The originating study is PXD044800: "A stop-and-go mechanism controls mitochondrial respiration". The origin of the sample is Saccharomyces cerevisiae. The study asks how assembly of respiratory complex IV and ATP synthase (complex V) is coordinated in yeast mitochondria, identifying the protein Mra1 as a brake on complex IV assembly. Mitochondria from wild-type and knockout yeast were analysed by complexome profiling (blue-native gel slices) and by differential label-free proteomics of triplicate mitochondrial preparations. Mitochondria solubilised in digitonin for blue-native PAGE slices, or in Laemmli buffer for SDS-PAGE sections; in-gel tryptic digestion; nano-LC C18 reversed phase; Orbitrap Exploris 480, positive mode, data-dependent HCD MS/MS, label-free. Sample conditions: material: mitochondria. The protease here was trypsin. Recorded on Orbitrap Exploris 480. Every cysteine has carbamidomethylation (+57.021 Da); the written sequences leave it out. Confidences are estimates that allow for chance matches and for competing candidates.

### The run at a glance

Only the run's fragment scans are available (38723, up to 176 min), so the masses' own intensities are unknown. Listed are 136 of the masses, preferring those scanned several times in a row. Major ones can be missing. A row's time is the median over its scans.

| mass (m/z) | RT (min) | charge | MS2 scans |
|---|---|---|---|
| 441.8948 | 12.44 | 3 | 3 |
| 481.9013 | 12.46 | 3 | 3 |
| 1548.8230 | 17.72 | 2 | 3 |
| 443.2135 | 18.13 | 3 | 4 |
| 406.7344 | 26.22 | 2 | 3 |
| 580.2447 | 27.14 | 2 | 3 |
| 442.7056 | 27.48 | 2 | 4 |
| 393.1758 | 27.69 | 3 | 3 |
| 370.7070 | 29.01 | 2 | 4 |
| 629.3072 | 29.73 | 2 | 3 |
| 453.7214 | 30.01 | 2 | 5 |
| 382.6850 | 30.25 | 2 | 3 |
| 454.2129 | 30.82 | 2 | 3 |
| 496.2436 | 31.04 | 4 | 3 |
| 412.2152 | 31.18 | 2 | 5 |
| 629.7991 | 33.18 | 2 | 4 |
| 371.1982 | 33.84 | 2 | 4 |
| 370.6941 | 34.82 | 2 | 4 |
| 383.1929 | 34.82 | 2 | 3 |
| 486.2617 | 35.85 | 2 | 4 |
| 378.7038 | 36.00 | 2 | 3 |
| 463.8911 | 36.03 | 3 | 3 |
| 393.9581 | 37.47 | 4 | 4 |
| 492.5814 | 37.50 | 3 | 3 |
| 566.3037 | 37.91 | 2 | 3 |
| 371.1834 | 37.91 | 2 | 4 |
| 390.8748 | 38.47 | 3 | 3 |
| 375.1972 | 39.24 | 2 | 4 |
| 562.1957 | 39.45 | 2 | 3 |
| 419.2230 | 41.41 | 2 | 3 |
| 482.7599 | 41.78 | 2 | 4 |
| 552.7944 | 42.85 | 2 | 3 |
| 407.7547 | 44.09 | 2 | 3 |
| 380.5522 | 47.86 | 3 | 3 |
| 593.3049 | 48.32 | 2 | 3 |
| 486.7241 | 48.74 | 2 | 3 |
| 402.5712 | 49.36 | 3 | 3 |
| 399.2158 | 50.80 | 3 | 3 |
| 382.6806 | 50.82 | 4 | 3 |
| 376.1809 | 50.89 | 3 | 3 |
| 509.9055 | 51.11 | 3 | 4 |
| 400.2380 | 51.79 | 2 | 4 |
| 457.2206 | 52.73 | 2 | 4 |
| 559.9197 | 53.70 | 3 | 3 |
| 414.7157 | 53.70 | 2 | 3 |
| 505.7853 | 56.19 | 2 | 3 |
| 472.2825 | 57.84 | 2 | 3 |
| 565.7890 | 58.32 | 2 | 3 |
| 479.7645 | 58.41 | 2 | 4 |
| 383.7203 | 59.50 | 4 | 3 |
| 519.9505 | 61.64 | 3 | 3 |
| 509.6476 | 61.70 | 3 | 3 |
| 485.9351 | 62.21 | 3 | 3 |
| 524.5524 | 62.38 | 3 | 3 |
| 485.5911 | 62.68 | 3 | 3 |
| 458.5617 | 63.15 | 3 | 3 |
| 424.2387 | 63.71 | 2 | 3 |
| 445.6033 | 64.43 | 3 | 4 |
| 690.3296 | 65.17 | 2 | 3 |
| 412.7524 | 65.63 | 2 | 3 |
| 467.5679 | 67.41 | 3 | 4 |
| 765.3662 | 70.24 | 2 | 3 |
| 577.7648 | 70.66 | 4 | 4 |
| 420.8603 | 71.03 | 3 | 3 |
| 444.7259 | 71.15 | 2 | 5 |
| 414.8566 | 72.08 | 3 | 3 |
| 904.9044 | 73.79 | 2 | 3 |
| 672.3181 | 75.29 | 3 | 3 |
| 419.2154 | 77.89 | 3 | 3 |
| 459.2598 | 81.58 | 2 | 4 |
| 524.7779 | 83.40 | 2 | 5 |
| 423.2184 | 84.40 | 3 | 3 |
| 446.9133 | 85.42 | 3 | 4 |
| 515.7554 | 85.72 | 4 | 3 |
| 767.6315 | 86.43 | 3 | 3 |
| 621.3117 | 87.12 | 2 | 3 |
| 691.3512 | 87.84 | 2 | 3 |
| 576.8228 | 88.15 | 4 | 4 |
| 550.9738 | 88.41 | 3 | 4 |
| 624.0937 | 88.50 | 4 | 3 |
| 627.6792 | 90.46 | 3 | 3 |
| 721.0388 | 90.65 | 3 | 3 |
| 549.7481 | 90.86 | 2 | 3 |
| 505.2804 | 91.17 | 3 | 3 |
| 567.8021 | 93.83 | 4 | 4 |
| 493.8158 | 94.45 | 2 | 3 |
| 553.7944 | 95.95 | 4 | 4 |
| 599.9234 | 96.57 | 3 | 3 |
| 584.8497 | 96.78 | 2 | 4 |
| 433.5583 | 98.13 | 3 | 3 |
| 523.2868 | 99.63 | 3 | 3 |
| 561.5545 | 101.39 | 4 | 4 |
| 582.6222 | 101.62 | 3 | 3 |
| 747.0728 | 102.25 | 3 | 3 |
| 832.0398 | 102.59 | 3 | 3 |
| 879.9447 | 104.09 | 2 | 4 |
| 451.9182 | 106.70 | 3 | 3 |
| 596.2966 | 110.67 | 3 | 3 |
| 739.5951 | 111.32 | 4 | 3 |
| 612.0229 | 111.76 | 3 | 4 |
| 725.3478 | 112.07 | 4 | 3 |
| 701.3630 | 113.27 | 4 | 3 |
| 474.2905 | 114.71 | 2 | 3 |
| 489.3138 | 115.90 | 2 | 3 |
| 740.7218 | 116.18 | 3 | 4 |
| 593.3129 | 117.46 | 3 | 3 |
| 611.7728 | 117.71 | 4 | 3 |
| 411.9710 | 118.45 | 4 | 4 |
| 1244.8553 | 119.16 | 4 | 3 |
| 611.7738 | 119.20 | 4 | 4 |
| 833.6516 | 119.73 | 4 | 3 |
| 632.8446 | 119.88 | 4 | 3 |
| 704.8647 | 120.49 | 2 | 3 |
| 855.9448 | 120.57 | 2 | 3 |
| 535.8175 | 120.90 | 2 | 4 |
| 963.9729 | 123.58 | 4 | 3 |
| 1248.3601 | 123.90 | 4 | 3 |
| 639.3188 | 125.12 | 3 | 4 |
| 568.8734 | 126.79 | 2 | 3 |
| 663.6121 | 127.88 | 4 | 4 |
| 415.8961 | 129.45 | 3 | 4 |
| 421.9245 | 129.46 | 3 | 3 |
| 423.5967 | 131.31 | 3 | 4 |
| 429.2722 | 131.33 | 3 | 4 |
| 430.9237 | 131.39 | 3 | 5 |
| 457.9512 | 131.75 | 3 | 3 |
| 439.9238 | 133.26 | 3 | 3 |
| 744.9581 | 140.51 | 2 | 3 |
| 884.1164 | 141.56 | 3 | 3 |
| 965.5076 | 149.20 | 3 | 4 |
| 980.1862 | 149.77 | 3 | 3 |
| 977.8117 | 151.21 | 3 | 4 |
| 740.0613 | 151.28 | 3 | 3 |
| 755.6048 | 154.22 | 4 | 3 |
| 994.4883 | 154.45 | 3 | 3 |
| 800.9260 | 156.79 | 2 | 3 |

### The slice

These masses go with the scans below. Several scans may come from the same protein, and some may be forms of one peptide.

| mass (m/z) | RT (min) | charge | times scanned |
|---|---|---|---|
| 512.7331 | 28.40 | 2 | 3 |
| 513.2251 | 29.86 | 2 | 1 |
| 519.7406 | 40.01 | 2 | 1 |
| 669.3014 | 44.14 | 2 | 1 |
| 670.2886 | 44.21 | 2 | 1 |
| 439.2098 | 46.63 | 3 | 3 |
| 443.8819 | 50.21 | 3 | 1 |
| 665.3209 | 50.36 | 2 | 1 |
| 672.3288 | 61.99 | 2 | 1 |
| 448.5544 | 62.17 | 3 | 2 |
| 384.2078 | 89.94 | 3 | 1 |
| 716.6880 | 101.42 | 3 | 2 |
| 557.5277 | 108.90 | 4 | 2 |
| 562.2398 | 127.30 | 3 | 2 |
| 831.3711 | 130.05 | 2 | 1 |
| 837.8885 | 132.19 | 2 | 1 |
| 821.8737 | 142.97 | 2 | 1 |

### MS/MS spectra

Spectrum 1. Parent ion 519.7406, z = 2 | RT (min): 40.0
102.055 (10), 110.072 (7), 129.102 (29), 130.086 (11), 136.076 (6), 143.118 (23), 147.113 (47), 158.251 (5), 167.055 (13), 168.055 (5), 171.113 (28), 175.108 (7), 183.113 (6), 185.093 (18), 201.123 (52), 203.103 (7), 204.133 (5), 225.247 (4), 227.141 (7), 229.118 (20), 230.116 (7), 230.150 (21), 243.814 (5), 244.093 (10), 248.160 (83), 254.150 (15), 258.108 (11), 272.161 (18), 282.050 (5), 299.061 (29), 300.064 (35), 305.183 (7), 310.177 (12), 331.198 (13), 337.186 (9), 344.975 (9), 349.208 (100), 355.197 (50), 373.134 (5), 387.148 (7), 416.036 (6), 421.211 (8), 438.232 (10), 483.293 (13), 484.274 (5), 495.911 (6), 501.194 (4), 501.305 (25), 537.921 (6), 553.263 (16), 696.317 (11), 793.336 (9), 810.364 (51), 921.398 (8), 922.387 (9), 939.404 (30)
Ion assignments: 201.12 a2, 810.36 y6, 147.11 y1, 939.40 y7, 129.10 y1-H2O, 229.12 b2, 553.26 y4, 310.18 y2, 696.32 y5, 130.09 y1-NH3, 102.06 imm(E), 438.23 y3, 922.39 y7-NH3, 793.34 y6-NH3, 421.21 y3-NH3, 921.40 y7-H2O, 387.15 int ENE(me), 136.08 imm(Y), 373.13 int NE(me)D, 501.19 int NE(me)DQ
Ranking: {"VENE(me)DQYK": 0.90}

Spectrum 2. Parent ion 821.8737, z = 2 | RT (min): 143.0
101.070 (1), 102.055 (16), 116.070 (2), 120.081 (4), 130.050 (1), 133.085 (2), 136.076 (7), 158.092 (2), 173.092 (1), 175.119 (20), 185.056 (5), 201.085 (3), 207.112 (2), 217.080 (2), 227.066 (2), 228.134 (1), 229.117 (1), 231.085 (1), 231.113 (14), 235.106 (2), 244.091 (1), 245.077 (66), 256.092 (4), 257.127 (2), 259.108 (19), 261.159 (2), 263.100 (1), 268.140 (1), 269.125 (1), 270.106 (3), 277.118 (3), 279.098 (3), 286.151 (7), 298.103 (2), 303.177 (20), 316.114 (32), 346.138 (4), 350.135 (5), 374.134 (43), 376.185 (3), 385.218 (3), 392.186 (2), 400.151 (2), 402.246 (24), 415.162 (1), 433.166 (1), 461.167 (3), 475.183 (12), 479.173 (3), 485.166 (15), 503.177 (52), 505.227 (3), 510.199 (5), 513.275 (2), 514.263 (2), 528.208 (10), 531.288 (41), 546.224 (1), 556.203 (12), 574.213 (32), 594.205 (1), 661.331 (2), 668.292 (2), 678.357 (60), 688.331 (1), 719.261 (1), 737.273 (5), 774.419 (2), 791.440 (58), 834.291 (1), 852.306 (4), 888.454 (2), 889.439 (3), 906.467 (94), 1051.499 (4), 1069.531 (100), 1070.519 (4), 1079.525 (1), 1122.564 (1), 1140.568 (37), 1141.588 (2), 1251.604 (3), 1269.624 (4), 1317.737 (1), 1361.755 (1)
Ion assignments: 1069.53 y8, 906.47 y7, 678.36 y5, 791.44 y6, 503.18 b4, 374.13 b3, 531.29 y4, 1140.57 y9, 574.21 b5, 402.25 y3, 175.12 y1, 303.18 y2, 259.11 b2-H2O, 102.06 a1, 485.17 b4-H2O, 556.20 b5-H2O, 475.18 a4, 136.08 imm(Y), 286.15 y2-NH3, 737.27 b6, 350.14 int AYD, 852.31 b7, 120.08 imm(F), 346.14 a3, 279.10 int YD, 385.22 y3-NH3, 201.09 int EA, 277.12 b2, 889.44 y7-NH3, 1251.60 y10-H2O, 376.19 int DLF, 479.17 int EAYD, 461.17 int D(-h2o)EAY, 505.23 int DLFE, 888.45 y7-H2O, 298.10 int D(-h2o)EA, 513.28 y4-H2O, 661.33 y5-NH3, 207.11 int AY-CO, 235.11 int AY, 227.07 int D(-h2o)E, 261.16 int LF, 158.09 y1-NH3, 774.42 y6-NH3, 514.26 y4-NH3, 719.26 b6-H2O, 228.13 int VQ, 834.29 b7-H2O, 1122.56 y9-H2O, 229.12 int DL, 173.09 int EA-CO, 101.07 imm(Q)
Ranking: {"EFD(-h2o)EAYDLFEVQR": 0.80, "EFDE(-h2o)AYDLFEVQR": 0.10, "none of these": 0.10}

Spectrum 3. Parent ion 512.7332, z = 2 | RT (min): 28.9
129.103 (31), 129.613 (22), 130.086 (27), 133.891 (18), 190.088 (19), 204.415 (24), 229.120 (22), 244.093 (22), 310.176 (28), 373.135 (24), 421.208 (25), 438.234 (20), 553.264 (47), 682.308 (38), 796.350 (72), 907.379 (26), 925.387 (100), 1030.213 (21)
Relative to scan 1, this peptide measures about 14.01 Da lighter. Shared peaks include scan 1's b2, y2, y3 and y4. Moved by the same mass: that scan's y5 to 682.31, y6 to 796.35, y7 to 925.39.
Ion assignments: 925.39 y7, 796.35 y6, 553.26 y4, 682.31 y5, 129.10 y1-H2O, 310.18 y2, 130.09 y1-NH3, 907.38 y7-H2O, 421.21 y3-NH3, 373.14 int ENE, 229.12 b2, 244.09 int EN, 438.23 y3
Ranking: {"VENEDQYK": 0.99}

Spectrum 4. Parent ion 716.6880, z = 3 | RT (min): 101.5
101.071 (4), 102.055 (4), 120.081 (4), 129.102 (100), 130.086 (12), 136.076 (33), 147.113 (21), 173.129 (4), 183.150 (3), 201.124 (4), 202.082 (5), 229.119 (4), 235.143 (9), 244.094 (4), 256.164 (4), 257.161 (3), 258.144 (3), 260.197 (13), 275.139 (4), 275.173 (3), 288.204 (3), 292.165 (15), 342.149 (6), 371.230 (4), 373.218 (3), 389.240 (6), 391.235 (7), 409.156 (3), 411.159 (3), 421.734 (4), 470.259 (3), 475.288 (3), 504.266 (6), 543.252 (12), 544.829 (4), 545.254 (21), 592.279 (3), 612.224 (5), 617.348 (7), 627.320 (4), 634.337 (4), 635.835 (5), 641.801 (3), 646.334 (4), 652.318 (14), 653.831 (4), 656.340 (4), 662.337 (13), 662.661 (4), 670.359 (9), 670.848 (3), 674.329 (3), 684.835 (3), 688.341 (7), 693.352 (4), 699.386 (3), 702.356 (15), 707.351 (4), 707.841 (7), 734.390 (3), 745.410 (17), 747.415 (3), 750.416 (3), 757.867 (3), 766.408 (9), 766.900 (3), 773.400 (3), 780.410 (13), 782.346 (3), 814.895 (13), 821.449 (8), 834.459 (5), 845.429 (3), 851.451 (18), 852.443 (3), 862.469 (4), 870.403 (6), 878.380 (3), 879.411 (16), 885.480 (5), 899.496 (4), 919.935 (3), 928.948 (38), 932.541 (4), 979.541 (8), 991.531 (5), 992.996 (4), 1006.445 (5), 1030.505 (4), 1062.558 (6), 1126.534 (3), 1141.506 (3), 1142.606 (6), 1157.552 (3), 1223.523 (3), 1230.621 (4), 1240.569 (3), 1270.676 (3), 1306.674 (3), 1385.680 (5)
Ion assignments: 129.10 y1-H2O, 928.95 y15++, 136.08 imm(Y), 147.11 y1, 851.45 y7, 879.41 y14++, 292.17 b2, 260.20 y2, 780.41 y6, 814.90 y13++, 662.34 y16+++, 130.09 y1-NH3, 979.54 y8, 391.24 b3, 617.35 y5, 870.40 y14-H2O++, 504.27 y4, 389.24 y3, 1142.61 y9, 635.84 y10++, 1006.45 b8, 1385.68 y11, 101.07 imm(Q), 993.00 y16++, 102.06 imm(E), 627.32 y10-NH3++, 275.14 b2-NH3, 693.35 y11++, 371.23 y3-H2O, 919.94 y15-H2O++, 1270.68 y10, 684.84 b11++, 878.38 b7, 373.22 b3-H2O, 757.87 y12++
Ranking: {"YKVENEDQYKAYLDELK": 0.99}

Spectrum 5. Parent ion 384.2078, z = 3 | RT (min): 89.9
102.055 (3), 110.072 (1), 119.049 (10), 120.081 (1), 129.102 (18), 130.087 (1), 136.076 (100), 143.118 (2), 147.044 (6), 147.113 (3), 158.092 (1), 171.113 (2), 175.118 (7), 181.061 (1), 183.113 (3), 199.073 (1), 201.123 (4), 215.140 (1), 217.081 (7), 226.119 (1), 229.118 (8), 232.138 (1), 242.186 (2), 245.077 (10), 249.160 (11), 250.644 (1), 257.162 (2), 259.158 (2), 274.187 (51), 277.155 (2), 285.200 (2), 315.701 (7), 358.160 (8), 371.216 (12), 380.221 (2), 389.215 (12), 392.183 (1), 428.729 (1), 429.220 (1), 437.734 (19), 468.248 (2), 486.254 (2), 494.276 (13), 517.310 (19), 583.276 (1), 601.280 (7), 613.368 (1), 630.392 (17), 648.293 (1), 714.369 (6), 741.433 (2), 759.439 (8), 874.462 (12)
Ion assignments: 136.08 imm(Y), 274.19 y2, 517.31 y4, 437.73 y7++, 630.39 y5, 494.28 y8++, 874.46 y7, 389.22 y3, 371.22 y6-H2O++, 249.16 a2, 245.08 int DE, 229.12 int LD, 759.44 y6, 358.16 int LDE, 175.12 y1, 315.70 y5++, 217.08 int DE-CO, 201.12 int LD-CO, 102.06 imm(E), 380.22 y6++, 242.19 int LK, 741.43 y6-H2O, 259.16 y4++, 257.16 y2-NH3, 486.25 int DELK, 277.16 b2, 250.64 y4-NH3++, 428.73 y7-H2O++, 429.22 y7-NH3++, 613.37 y5-NH3, 158.09 y1-NH3, 392.18 b3
Ranking: {"YLDELKDVR": 0.99}

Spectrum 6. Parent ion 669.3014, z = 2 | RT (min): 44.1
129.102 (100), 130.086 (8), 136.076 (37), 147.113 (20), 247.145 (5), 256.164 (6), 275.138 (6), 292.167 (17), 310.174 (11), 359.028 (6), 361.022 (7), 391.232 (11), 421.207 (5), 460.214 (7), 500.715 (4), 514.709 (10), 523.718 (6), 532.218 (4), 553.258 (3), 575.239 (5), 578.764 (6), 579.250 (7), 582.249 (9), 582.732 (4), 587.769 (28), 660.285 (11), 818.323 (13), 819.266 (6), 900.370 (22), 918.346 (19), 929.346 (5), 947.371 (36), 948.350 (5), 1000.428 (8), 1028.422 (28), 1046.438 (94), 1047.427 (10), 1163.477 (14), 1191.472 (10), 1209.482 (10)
Compared with scan 4, this peptide measures about 810.45 Da lighter. Recurring here: that scan's b2, b3 and y1. Moved by the same mass, divided by the ion's charge: scan 4's y11 to 575.24 (y4 here), y15++ to 523.72 (y8++ here), y16++ to 587.77 (y9++ here).
Ion assignments: 129.10 y1-H2O, 1046.44 y8, 136.08 imm(Y), 947.37 y7, 587.77 y9++, 1028.42 b8, 900.37 b7, 147.11 y1, 292.17 b2, 818.32 y6, 660.29 p-H2O++, 391.23 b3, 310.17 y2, 514.71 b8++, 1191.47 b9, 130.09 y1-NH3, 1000.43 a8, 579.25 y9-NH3++, 523.72 y8++, 275.14 b2-NH3, 578.76 y9-H2O++, 929.35 y7-H2O, 421.21 y3-NH3, 575.24 y4
Ranking: {"YKVENEDQYK with a sodium ion in place of a proton (+21.982 Da); the site is not settled": 0.90}

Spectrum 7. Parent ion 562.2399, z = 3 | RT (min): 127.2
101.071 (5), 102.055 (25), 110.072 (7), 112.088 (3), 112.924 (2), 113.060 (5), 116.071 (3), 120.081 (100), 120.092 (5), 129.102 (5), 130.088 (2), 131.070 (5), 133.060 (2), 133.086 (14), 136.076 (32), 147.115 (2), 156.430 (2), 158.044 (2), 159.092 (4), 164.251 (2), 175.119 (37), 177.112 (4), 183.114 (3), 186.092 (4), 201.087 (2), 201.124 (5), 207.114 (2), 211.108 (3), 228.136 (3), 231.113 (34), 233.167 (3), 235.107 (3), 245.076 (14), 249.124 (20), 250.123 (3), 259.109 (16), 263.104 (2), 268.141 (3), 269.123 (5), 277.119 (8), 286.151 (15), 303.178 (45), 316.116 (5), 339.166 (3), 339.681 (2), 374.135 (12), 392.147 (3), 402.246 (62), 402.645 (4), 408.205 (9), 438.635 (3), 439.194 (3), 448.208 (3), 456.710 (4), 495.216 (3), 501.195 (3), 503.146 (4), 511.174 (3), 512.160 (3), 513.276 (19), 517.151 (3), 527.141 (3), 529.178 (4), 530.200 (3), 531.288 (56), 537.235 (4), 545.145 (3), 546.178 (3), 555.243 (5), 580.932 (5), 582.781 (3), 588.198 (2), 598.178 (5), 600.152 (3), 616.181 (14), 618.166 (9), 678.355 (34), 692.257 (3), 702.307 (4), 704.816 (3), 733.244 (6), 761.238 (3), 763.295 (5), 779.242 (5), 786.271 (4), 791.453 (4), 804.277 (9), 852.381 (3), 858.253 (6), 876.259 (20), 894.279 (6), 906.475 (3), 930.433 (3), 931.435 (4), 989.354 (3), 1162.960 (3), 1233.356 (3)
Ion assignments: 120.08 imm(F), 402.25 y3, 531.29 y4, 303.18 y2, 175.12 y1, 678.36 y5, 136.08 imm(Y), 102.06 a1, 876.26 b7-H2O, 249.12 a2, 513.28 y4-H2O, 259.11 b2-H2O, 286.15 y2-NH3, 616.18 b5, 374.14 b3-H2O, 277.12 b2, 894.28 b7, 779.24 b6, 101.07 imm(Q), 598.18 b5-H2O, 791.45 y6, 906.48 y7, 761.24 b6-H2O, 517.15 a4, 228.14 int VQ, 527.14 b4-H2O, 989.35 b8-H2O, 545.15 b4, 392.15 b3, 235.11 int AY, 112.09 imm(R-NH3), 263.10 int FD, 339.68 y5++, 207.11 int AY-CO
Ranking: {"EFDEAYDLFEVQR and an aluminium ion in place of three protons (+23.958 Da), position not fixed by the fragments": 0.90}

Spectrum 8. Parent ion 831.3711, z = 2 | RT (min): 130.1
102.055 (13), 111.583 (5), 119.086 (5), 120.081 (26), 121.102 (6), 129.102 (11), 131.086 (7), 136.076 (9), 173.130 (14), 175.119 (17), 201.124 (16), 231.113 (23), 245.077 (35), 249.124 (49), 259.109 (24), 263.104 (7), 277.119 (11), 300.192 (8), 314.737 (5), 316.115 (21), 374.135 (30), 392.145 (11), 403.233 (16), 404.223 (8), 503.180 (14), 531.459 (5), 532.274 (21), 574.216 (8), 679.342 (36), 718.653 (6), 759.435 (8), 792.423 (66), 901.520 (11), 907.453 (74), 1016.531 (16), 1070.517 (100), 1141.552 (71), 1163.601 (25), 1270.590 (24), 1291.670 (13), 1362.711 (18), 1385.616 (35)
Compared with scan 7, the neutral mass is about 22.97 Da lighter. Recurring here: that scan's b2, b3 and y1.
Ion assignments: 1070.52 y8, 907.45 y7, 1141.55 y9, 792.42 y6, 249.12 a2, 679.34 y5, 1385.62 y11, 245.08 int DE, 374.14 b3-H2O, 120.08 imm(F), 259.11 b2-H2O, 1270.59 y10, 316.12 int DEA, 532.27 y4, 175.12 y1, 403.23 y3, 503.18 b4-H2O, 102.06 a1, 392.15 b3, 277.12 b2, 136.08 imm(Y), 574.22 b5-H2O, 263.10 int FD
Ranking: {"EFDEAYDLFEVQ(deam)R": 0.98}

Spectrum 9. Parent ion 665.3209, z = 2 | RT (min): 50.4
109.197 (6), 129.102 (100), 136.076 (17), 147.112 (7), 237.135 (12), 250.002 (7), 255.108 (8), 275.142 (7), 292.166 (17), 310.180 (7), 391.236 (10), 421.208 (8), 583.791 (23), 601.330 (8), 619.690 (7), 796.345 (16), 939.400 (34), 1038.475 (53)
Against scan 1, this peptide measures about 291.16 Da heavier. The peaks in common include scan 1's y1, y2 and y7.
Ion assignments: 129.10 y1-H2O, 1038.48 y8, 939.40 y7, 583.79 y9++, 292.17 b2, 136.08 imm(Y), 796.35 y6, 391.24 b3, 421.21 y3-NH3, 310.18 y2, 147.11 y1, 275.14 b2-NH3
Ranking: {"YKVE(me)NEDQYK": 0.80, "YKVENE(me)DQYK": 0.05, "none of these": 0.15}

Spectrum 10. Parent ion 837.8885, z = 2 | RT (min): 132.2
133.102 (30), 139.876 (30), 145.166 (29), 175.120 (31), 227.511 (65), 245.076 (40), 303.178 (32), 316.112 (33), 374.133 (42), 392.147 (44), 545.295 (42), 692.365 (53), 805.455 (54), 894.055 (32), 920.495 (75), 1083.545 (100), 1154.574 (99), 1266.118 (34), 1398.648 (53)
Compared with scan 7, this peptide measures about 9.94 Da lighter. Shared peaks include that scan's b3, y1 and y2.
Ion assignments: 1083.55 y8, 1154.57 y9, 920.50 y7, 805.46 y6, 692.37 y5, 1398.65 y11, 392.15 b3, 545.30 y4, 374.13 b3-H2O, 245.08 int DE, 316.11 int DEA, 303.18 y2, 175.12 y1
Ranking: {"EFDEAYDLFE(me)VQR": 0.85, "none of these": 0.15}

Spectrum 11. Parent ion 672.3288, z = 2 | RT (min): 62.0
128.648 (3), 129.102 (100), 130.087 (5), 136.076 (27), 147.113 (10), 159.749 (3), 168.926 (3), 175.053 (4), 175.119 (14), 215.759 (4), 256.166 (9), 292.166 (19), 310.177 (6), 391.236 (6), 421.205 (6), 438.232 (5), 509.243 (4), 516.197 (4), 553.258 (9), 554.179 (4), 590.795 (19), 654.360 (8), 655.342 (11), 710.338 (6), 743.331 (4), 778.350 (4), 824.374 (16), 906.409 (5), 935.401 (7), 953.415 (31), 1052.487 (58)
Ion assignments: nothing assigned
Ranking: no reliable match

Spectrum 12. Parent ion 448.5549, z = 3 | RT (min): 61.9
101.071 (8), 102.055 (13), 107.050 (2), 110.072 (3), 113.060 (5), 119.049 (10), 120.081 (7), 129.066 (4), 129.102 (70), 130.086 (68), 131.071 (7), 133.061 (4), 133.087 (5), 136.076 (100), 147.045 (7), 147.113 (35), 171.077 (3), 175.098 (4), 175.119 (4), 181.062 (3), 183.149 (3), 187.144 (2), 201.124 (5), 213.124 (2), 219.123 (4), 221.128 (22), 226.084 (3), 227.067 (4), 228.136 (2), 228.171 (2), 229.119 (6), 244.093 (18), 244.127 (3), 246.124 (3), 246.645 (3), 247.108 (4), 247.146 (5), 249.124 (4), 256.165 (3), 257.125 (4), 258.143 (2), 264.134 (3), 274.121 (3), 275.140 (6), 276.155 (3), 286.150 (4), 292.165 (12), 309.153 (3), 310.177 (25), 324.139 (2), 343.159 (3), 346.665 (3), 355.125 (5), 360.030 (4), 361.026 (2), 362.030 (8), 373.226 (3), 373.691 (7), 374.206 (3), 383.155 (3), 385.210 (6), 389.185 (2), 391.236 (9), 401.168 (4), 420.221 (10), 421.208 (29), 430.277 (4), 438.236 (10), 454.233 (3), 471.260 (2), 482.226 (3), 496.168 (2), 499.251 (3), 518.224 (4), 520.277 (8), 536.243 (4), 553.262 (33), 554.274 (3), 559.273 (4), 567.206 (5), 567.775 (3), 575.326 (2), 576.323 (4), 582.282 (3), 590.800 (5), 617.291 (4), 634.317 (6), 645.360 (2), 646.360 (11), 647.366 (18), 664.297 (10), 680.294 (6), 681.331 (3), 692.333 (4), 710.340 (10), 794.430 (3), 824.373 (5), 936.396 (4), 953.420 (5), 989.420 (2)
Ion assignments: nothing assigned
Ranking: not identified

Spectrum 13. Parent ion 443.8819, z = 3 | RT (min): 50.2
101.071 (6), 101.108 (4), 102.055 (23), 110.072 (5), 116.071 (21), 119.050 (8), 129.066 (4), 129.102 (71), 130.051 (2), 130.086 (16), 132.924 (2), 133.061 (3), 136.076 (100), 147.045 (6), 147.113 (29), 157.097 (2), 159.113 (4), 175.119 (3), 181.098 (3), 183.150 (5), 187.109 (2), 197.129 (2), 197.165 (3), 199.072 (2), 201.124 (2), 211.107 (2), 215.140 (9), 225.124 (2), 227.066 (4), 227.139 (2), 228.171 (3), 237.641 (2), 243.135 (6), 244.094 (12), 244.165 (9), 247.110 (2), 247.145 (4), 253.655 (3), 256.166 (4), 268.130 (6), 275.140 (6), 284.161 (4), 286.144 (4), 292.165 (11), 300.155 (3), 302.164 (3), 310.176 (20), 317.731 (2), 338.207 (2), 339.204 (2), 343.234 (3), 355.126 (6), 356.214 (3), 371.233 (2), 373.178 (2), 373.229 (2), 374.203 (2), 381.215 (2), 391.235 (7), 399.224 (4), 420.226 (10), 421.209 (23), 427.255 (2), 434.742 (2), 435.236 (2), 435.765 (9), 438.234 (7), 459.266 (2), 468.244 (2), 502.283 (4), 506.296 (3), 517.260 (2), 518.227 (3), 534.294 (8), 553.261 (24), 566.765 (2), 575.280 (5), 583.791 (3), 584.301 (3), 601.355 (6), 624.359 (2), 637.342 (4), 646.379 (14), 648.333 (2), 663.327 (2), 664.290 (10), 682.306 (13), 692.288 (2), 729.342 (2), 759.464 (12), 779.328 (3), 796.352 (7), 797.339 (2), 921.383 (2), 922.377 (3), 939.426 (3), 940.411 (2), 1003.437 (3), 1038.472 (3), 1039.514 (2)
Against scan 1, the neutral mass is about 291.16 Da heavier. Shared peaks include that scan's y1, y2, y3 and y4.
Ion assignments: 136.08 imm(Y), 129.10 y1-H2O, 147.11 y1, 553.26 y4, 102.06 imm(E), 421.21 y3-NH3, 310.18 y2, 130.09 y1-NH3, 682.31 y5, 244.09 int NE, 292.17 b2, 664.29 y5-H2O, 420.23 y3-H2O, 215.14 int VE(me)-CO, 534.29 b4, 796.35 y6, 438.23 y3, 391.24 b3, 275.14 b2-NH3, 101.07 imm(Q), 243.14 int VE(me), 268.13 y4-H2O++, 575.28 y9-NH3++, 101.11 imm(K), 228.17 int KV, 1003.44 b8-NH3, 1038.47 y8, 779.33 y6-NH3, 583.79 y9++, 922.38 y7-NH3, 506.30 a4, 374.20 b3-NH3, 373.23 b3-H2O, 648.33 b5, 517.26 b4-NH3, 921.38 y7-H2O, 225.12 int VE(me)-H2O, 211.11 y3-NH3++
Ranking: {"YKVE(me)NEDQYK": 0.90}

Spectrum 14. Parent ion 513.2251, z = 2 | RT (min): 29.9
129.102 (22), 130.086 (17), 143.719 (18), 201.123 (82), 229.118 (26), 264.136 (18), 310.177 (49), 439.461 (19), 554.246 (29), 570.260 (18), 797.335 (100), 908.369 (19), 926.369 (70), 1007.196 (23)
Against scan 3, the neutral mass is about 0.98 Da heavier. Shared peaks include scan 3's b2 and y2. Shifted by that mass: that scan's y4 to 554.25, y6 to 797.34, y7 to 926.37.
Ion assignments: 797.34 y6, 201.12 a2, 926.37 y7, 310.18 y2, 554.25 y4, 229.12 b2, 129.10 y1-H2O, 908.37 y7-H2O, 130.09 y1-NH3
Ranking: {"VENEDQ(deam)YK": 0.90, "VEN(deam)EDQYK": 0.10}

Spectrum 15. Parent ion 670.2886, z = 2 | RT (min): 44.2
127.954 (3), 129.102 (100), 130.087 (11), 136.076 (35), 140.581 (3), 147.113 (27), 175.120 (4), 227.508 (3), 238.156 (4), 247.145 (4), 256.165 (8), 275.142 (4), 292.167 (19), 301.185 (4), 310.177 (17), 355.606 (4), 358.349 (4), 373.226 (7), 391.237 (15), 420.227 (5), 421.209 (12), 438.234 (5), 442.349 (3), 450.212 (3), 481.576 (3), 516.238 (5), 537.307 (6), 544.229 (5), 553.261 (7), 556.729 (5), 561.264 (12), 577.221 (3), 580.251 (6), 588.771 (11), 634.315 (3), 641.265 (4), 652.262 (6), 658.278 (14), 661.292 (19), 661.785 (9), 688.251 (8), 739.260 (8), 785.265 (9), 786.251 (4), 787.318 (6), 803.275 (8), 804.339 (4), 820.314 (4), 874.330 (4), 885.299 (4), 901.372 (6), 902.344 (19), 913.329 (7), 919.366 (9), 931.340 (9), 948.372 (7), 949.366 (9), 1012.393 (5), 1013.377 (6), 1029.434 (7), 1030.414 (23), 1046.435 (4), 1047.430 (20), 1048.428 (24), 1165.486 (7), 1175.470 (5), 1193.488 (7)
Compared with scan 6, the neutral mass is about 1.97 Da heavier. The peaks in common include that scan's b2, b3, y1 and y2. Moved by the same mass: that scan's b7 to 902.34, b8 to 1030.41, y7 to 949.37, y8 to 1048.43.
Ion assignments: 129.10 y1-H2O, 136.08 imm(Y), 147.11 y1, 1048.43 y8, 1030.41 b8, 292.17 b2, 661.29 p-H2O++, 902.34 b7, 310.18 y2, 391.24 b3, 658.28 b5, 421.21 y3-NH3, 130.09 y1-NH3, 949.37 y7, 931.34 y7-H2O, 661.79 p-NH3++, 553.26 y4, 373.23 b3-H2O, 1193.49 b9, 787.32 b6, 1013.38 b8-NH3, 580.25 y9-NH3++, 1175.47 b9-H2O, 438.23 y3, 516.24 a4, 1012.39 b8-H2O, 544.23 b4, 420.23 y3-H2O, 275.14 b2-NH3
Ranking: {"YKVENEDQYK and an aluminium ion in place of three protons (+23.958 Da), position not fixed by the fragments": 0.90}

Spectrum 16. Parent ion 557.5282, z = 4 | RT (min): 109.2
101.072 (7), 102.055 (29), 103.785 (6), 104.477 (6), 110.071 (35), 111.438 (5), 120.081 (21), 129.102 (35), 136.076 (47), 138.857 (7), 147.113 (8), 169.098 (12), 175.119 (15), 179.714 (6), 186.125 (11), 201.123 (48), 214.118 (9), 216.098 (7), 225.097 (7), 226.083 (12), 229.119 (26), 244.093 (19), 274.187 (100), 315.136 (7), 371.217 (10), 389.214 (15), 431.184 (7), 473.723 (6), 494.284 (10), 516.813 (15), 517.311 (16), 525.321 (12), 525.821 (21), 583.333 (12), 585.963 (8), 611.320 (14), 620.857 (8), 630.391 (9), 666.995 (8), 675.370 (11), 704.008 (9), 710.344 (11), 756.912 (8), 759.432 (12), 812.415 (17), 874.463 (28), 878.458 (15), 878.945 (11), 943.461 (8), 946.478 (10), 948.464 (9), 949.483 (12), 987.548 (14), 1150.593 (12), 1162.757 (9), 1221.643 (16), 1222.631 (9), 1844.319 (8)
Relative to scan 5, this peptide measures about 1076.48 Da heavier. Recurring here: scan 5's y1, y2, y3, y4, y5, y6, y7 and y8++.
Ion assignments: 274.19 y2, 201.12 a2, 136.08 imm(Y), 102.06 imm(E), 874.46 y7, 229.12 b2, 244.09 int EN, 812.42 y13-NH3++, 1221.64 y10, 517.31 y4, 878.46 y14++, 389.21 y3, 175.12 y1, 611.32 y10++, 987.55 y8, 1150.59 y9, 226.08 int EN-H2O, 759.43 y6, 675.37 y11++, 371.22 y6-H2O++, 494.28 y8++, 630.39 y5, 756.91 y12++, 667.00 y16+++, 585.96 y14+++, 101.07 imm(Q), 216.10 int EN-CO
Ranking: {"VENEDQYKAYLDELKDVR": 0.99}

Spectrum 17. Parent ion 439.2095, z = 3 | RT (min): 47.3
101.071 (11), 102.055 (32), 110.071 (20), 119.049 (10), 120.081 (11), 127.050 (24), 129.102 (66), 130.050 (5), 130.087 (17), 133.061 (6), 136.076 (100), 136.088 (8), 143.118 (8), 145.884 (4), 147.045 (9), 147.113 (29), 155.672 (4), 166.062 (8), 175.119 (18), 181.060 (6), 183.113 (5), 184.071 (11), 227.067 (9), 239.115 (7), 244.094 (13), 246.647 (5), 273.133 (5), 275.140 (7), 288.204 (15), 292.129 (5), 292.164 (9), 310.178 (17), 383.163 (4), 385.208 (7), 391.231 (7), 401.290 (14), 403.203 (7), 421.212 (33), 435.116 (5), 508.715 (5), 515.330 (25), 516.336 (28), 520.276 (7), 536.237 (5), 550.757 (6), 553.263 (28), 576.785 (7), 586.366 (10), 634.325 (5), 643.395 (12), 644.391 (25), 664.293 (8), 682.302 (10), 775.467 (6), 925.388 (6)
Against scan 13, this peptide measures about 14.02 Da lighter. Shared peaks include scan 13's b2, b3, y1, y2, y4 and y5. Shifted by that mass, divided by the ion's charge: scan 13's b4 to 520.28, b5 to 634.33, y9++ to 576.79.
Ion assignments: 136.08 imm(Y), 129.10 y1-H2O, 421.21 y3-NH3, 102.06 imm(E), 147.11 y1, 553.26 y4, 130.09 y1-NH3, 310.18 y2, 101.07 imm(Q), 682.30 y5, 292.16 b2, 664.29 y5-H2O, 520.28 b4, 275.14 b2-NH3, 391.23 b3, 576.79 y9++, 925.39 y7, 634.33 b5, 536.24 y4-NH3
Ranking: {"YKVENEDQYK": 0.99}

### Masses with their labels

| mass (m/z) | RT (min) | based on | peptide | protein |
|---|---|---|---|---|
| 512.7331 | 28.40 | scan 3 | VENEDQYK | COX6 |
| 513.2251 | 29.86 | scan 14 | VENEDQ(deam)YK (site uncertain) | COX6 |
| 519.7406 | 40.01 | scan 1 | VENE(me)DQYK | COX6 |
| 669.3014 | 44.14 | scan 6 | YKVENEDQYK with a sodium ion in place of a proton (+21.982 Da); the site is not settled | COX6 |
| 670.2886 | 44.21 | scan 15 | YKVENEDQYK with an aluminium ion in place of three protons (+23.958 Da) (unlocalised) | COX6 |
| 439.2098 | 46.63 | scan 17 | YKVENEDQYK | COX6 |
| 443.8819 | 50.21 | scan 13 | YKVE(me)NEDQYK | COX6 |
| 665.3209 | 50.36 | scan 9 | YKVE(me)NEDQYK (site uncertain) | COX6 |
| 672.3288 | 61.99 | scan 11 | unknown | - |
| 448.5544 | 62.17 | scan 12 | unknown | - |
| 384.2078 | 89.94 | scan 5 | YLDELKDVR | COX6 |
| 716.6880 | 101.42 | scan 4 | YKVENEDQYKAYLDELK | COX6 |
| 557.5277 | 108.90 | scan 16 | VENEDQYKAYLDELKDVR | COX6 |
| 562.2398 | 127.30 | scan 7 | EFDEAYDLFEVQR with an aluminium ion in place of three protons (+23.958 Da) (unlocalised) | COX6 |
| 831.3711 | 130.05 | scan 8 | EFDEAYDLFEVQ(deam)R | COX6 |
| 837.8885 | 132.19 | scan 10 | EFDEAYDLFE(me)VQR | COX6 |
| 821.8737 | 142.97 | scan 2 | EFD(-h2o)EAYDLFEVQR (site uncertain) | COX6 |

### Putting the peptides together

- Scans 1, 2, 3, 4, 5, 6, 7, 8, 9, 10, 13, 14, 15, 16 and 17: 6 peptides of Cytochrome c oxidase subunit 6, mitochondrial (COX6, P00427). These scans cover residues 59-71 and 113-132 of its 148 residues.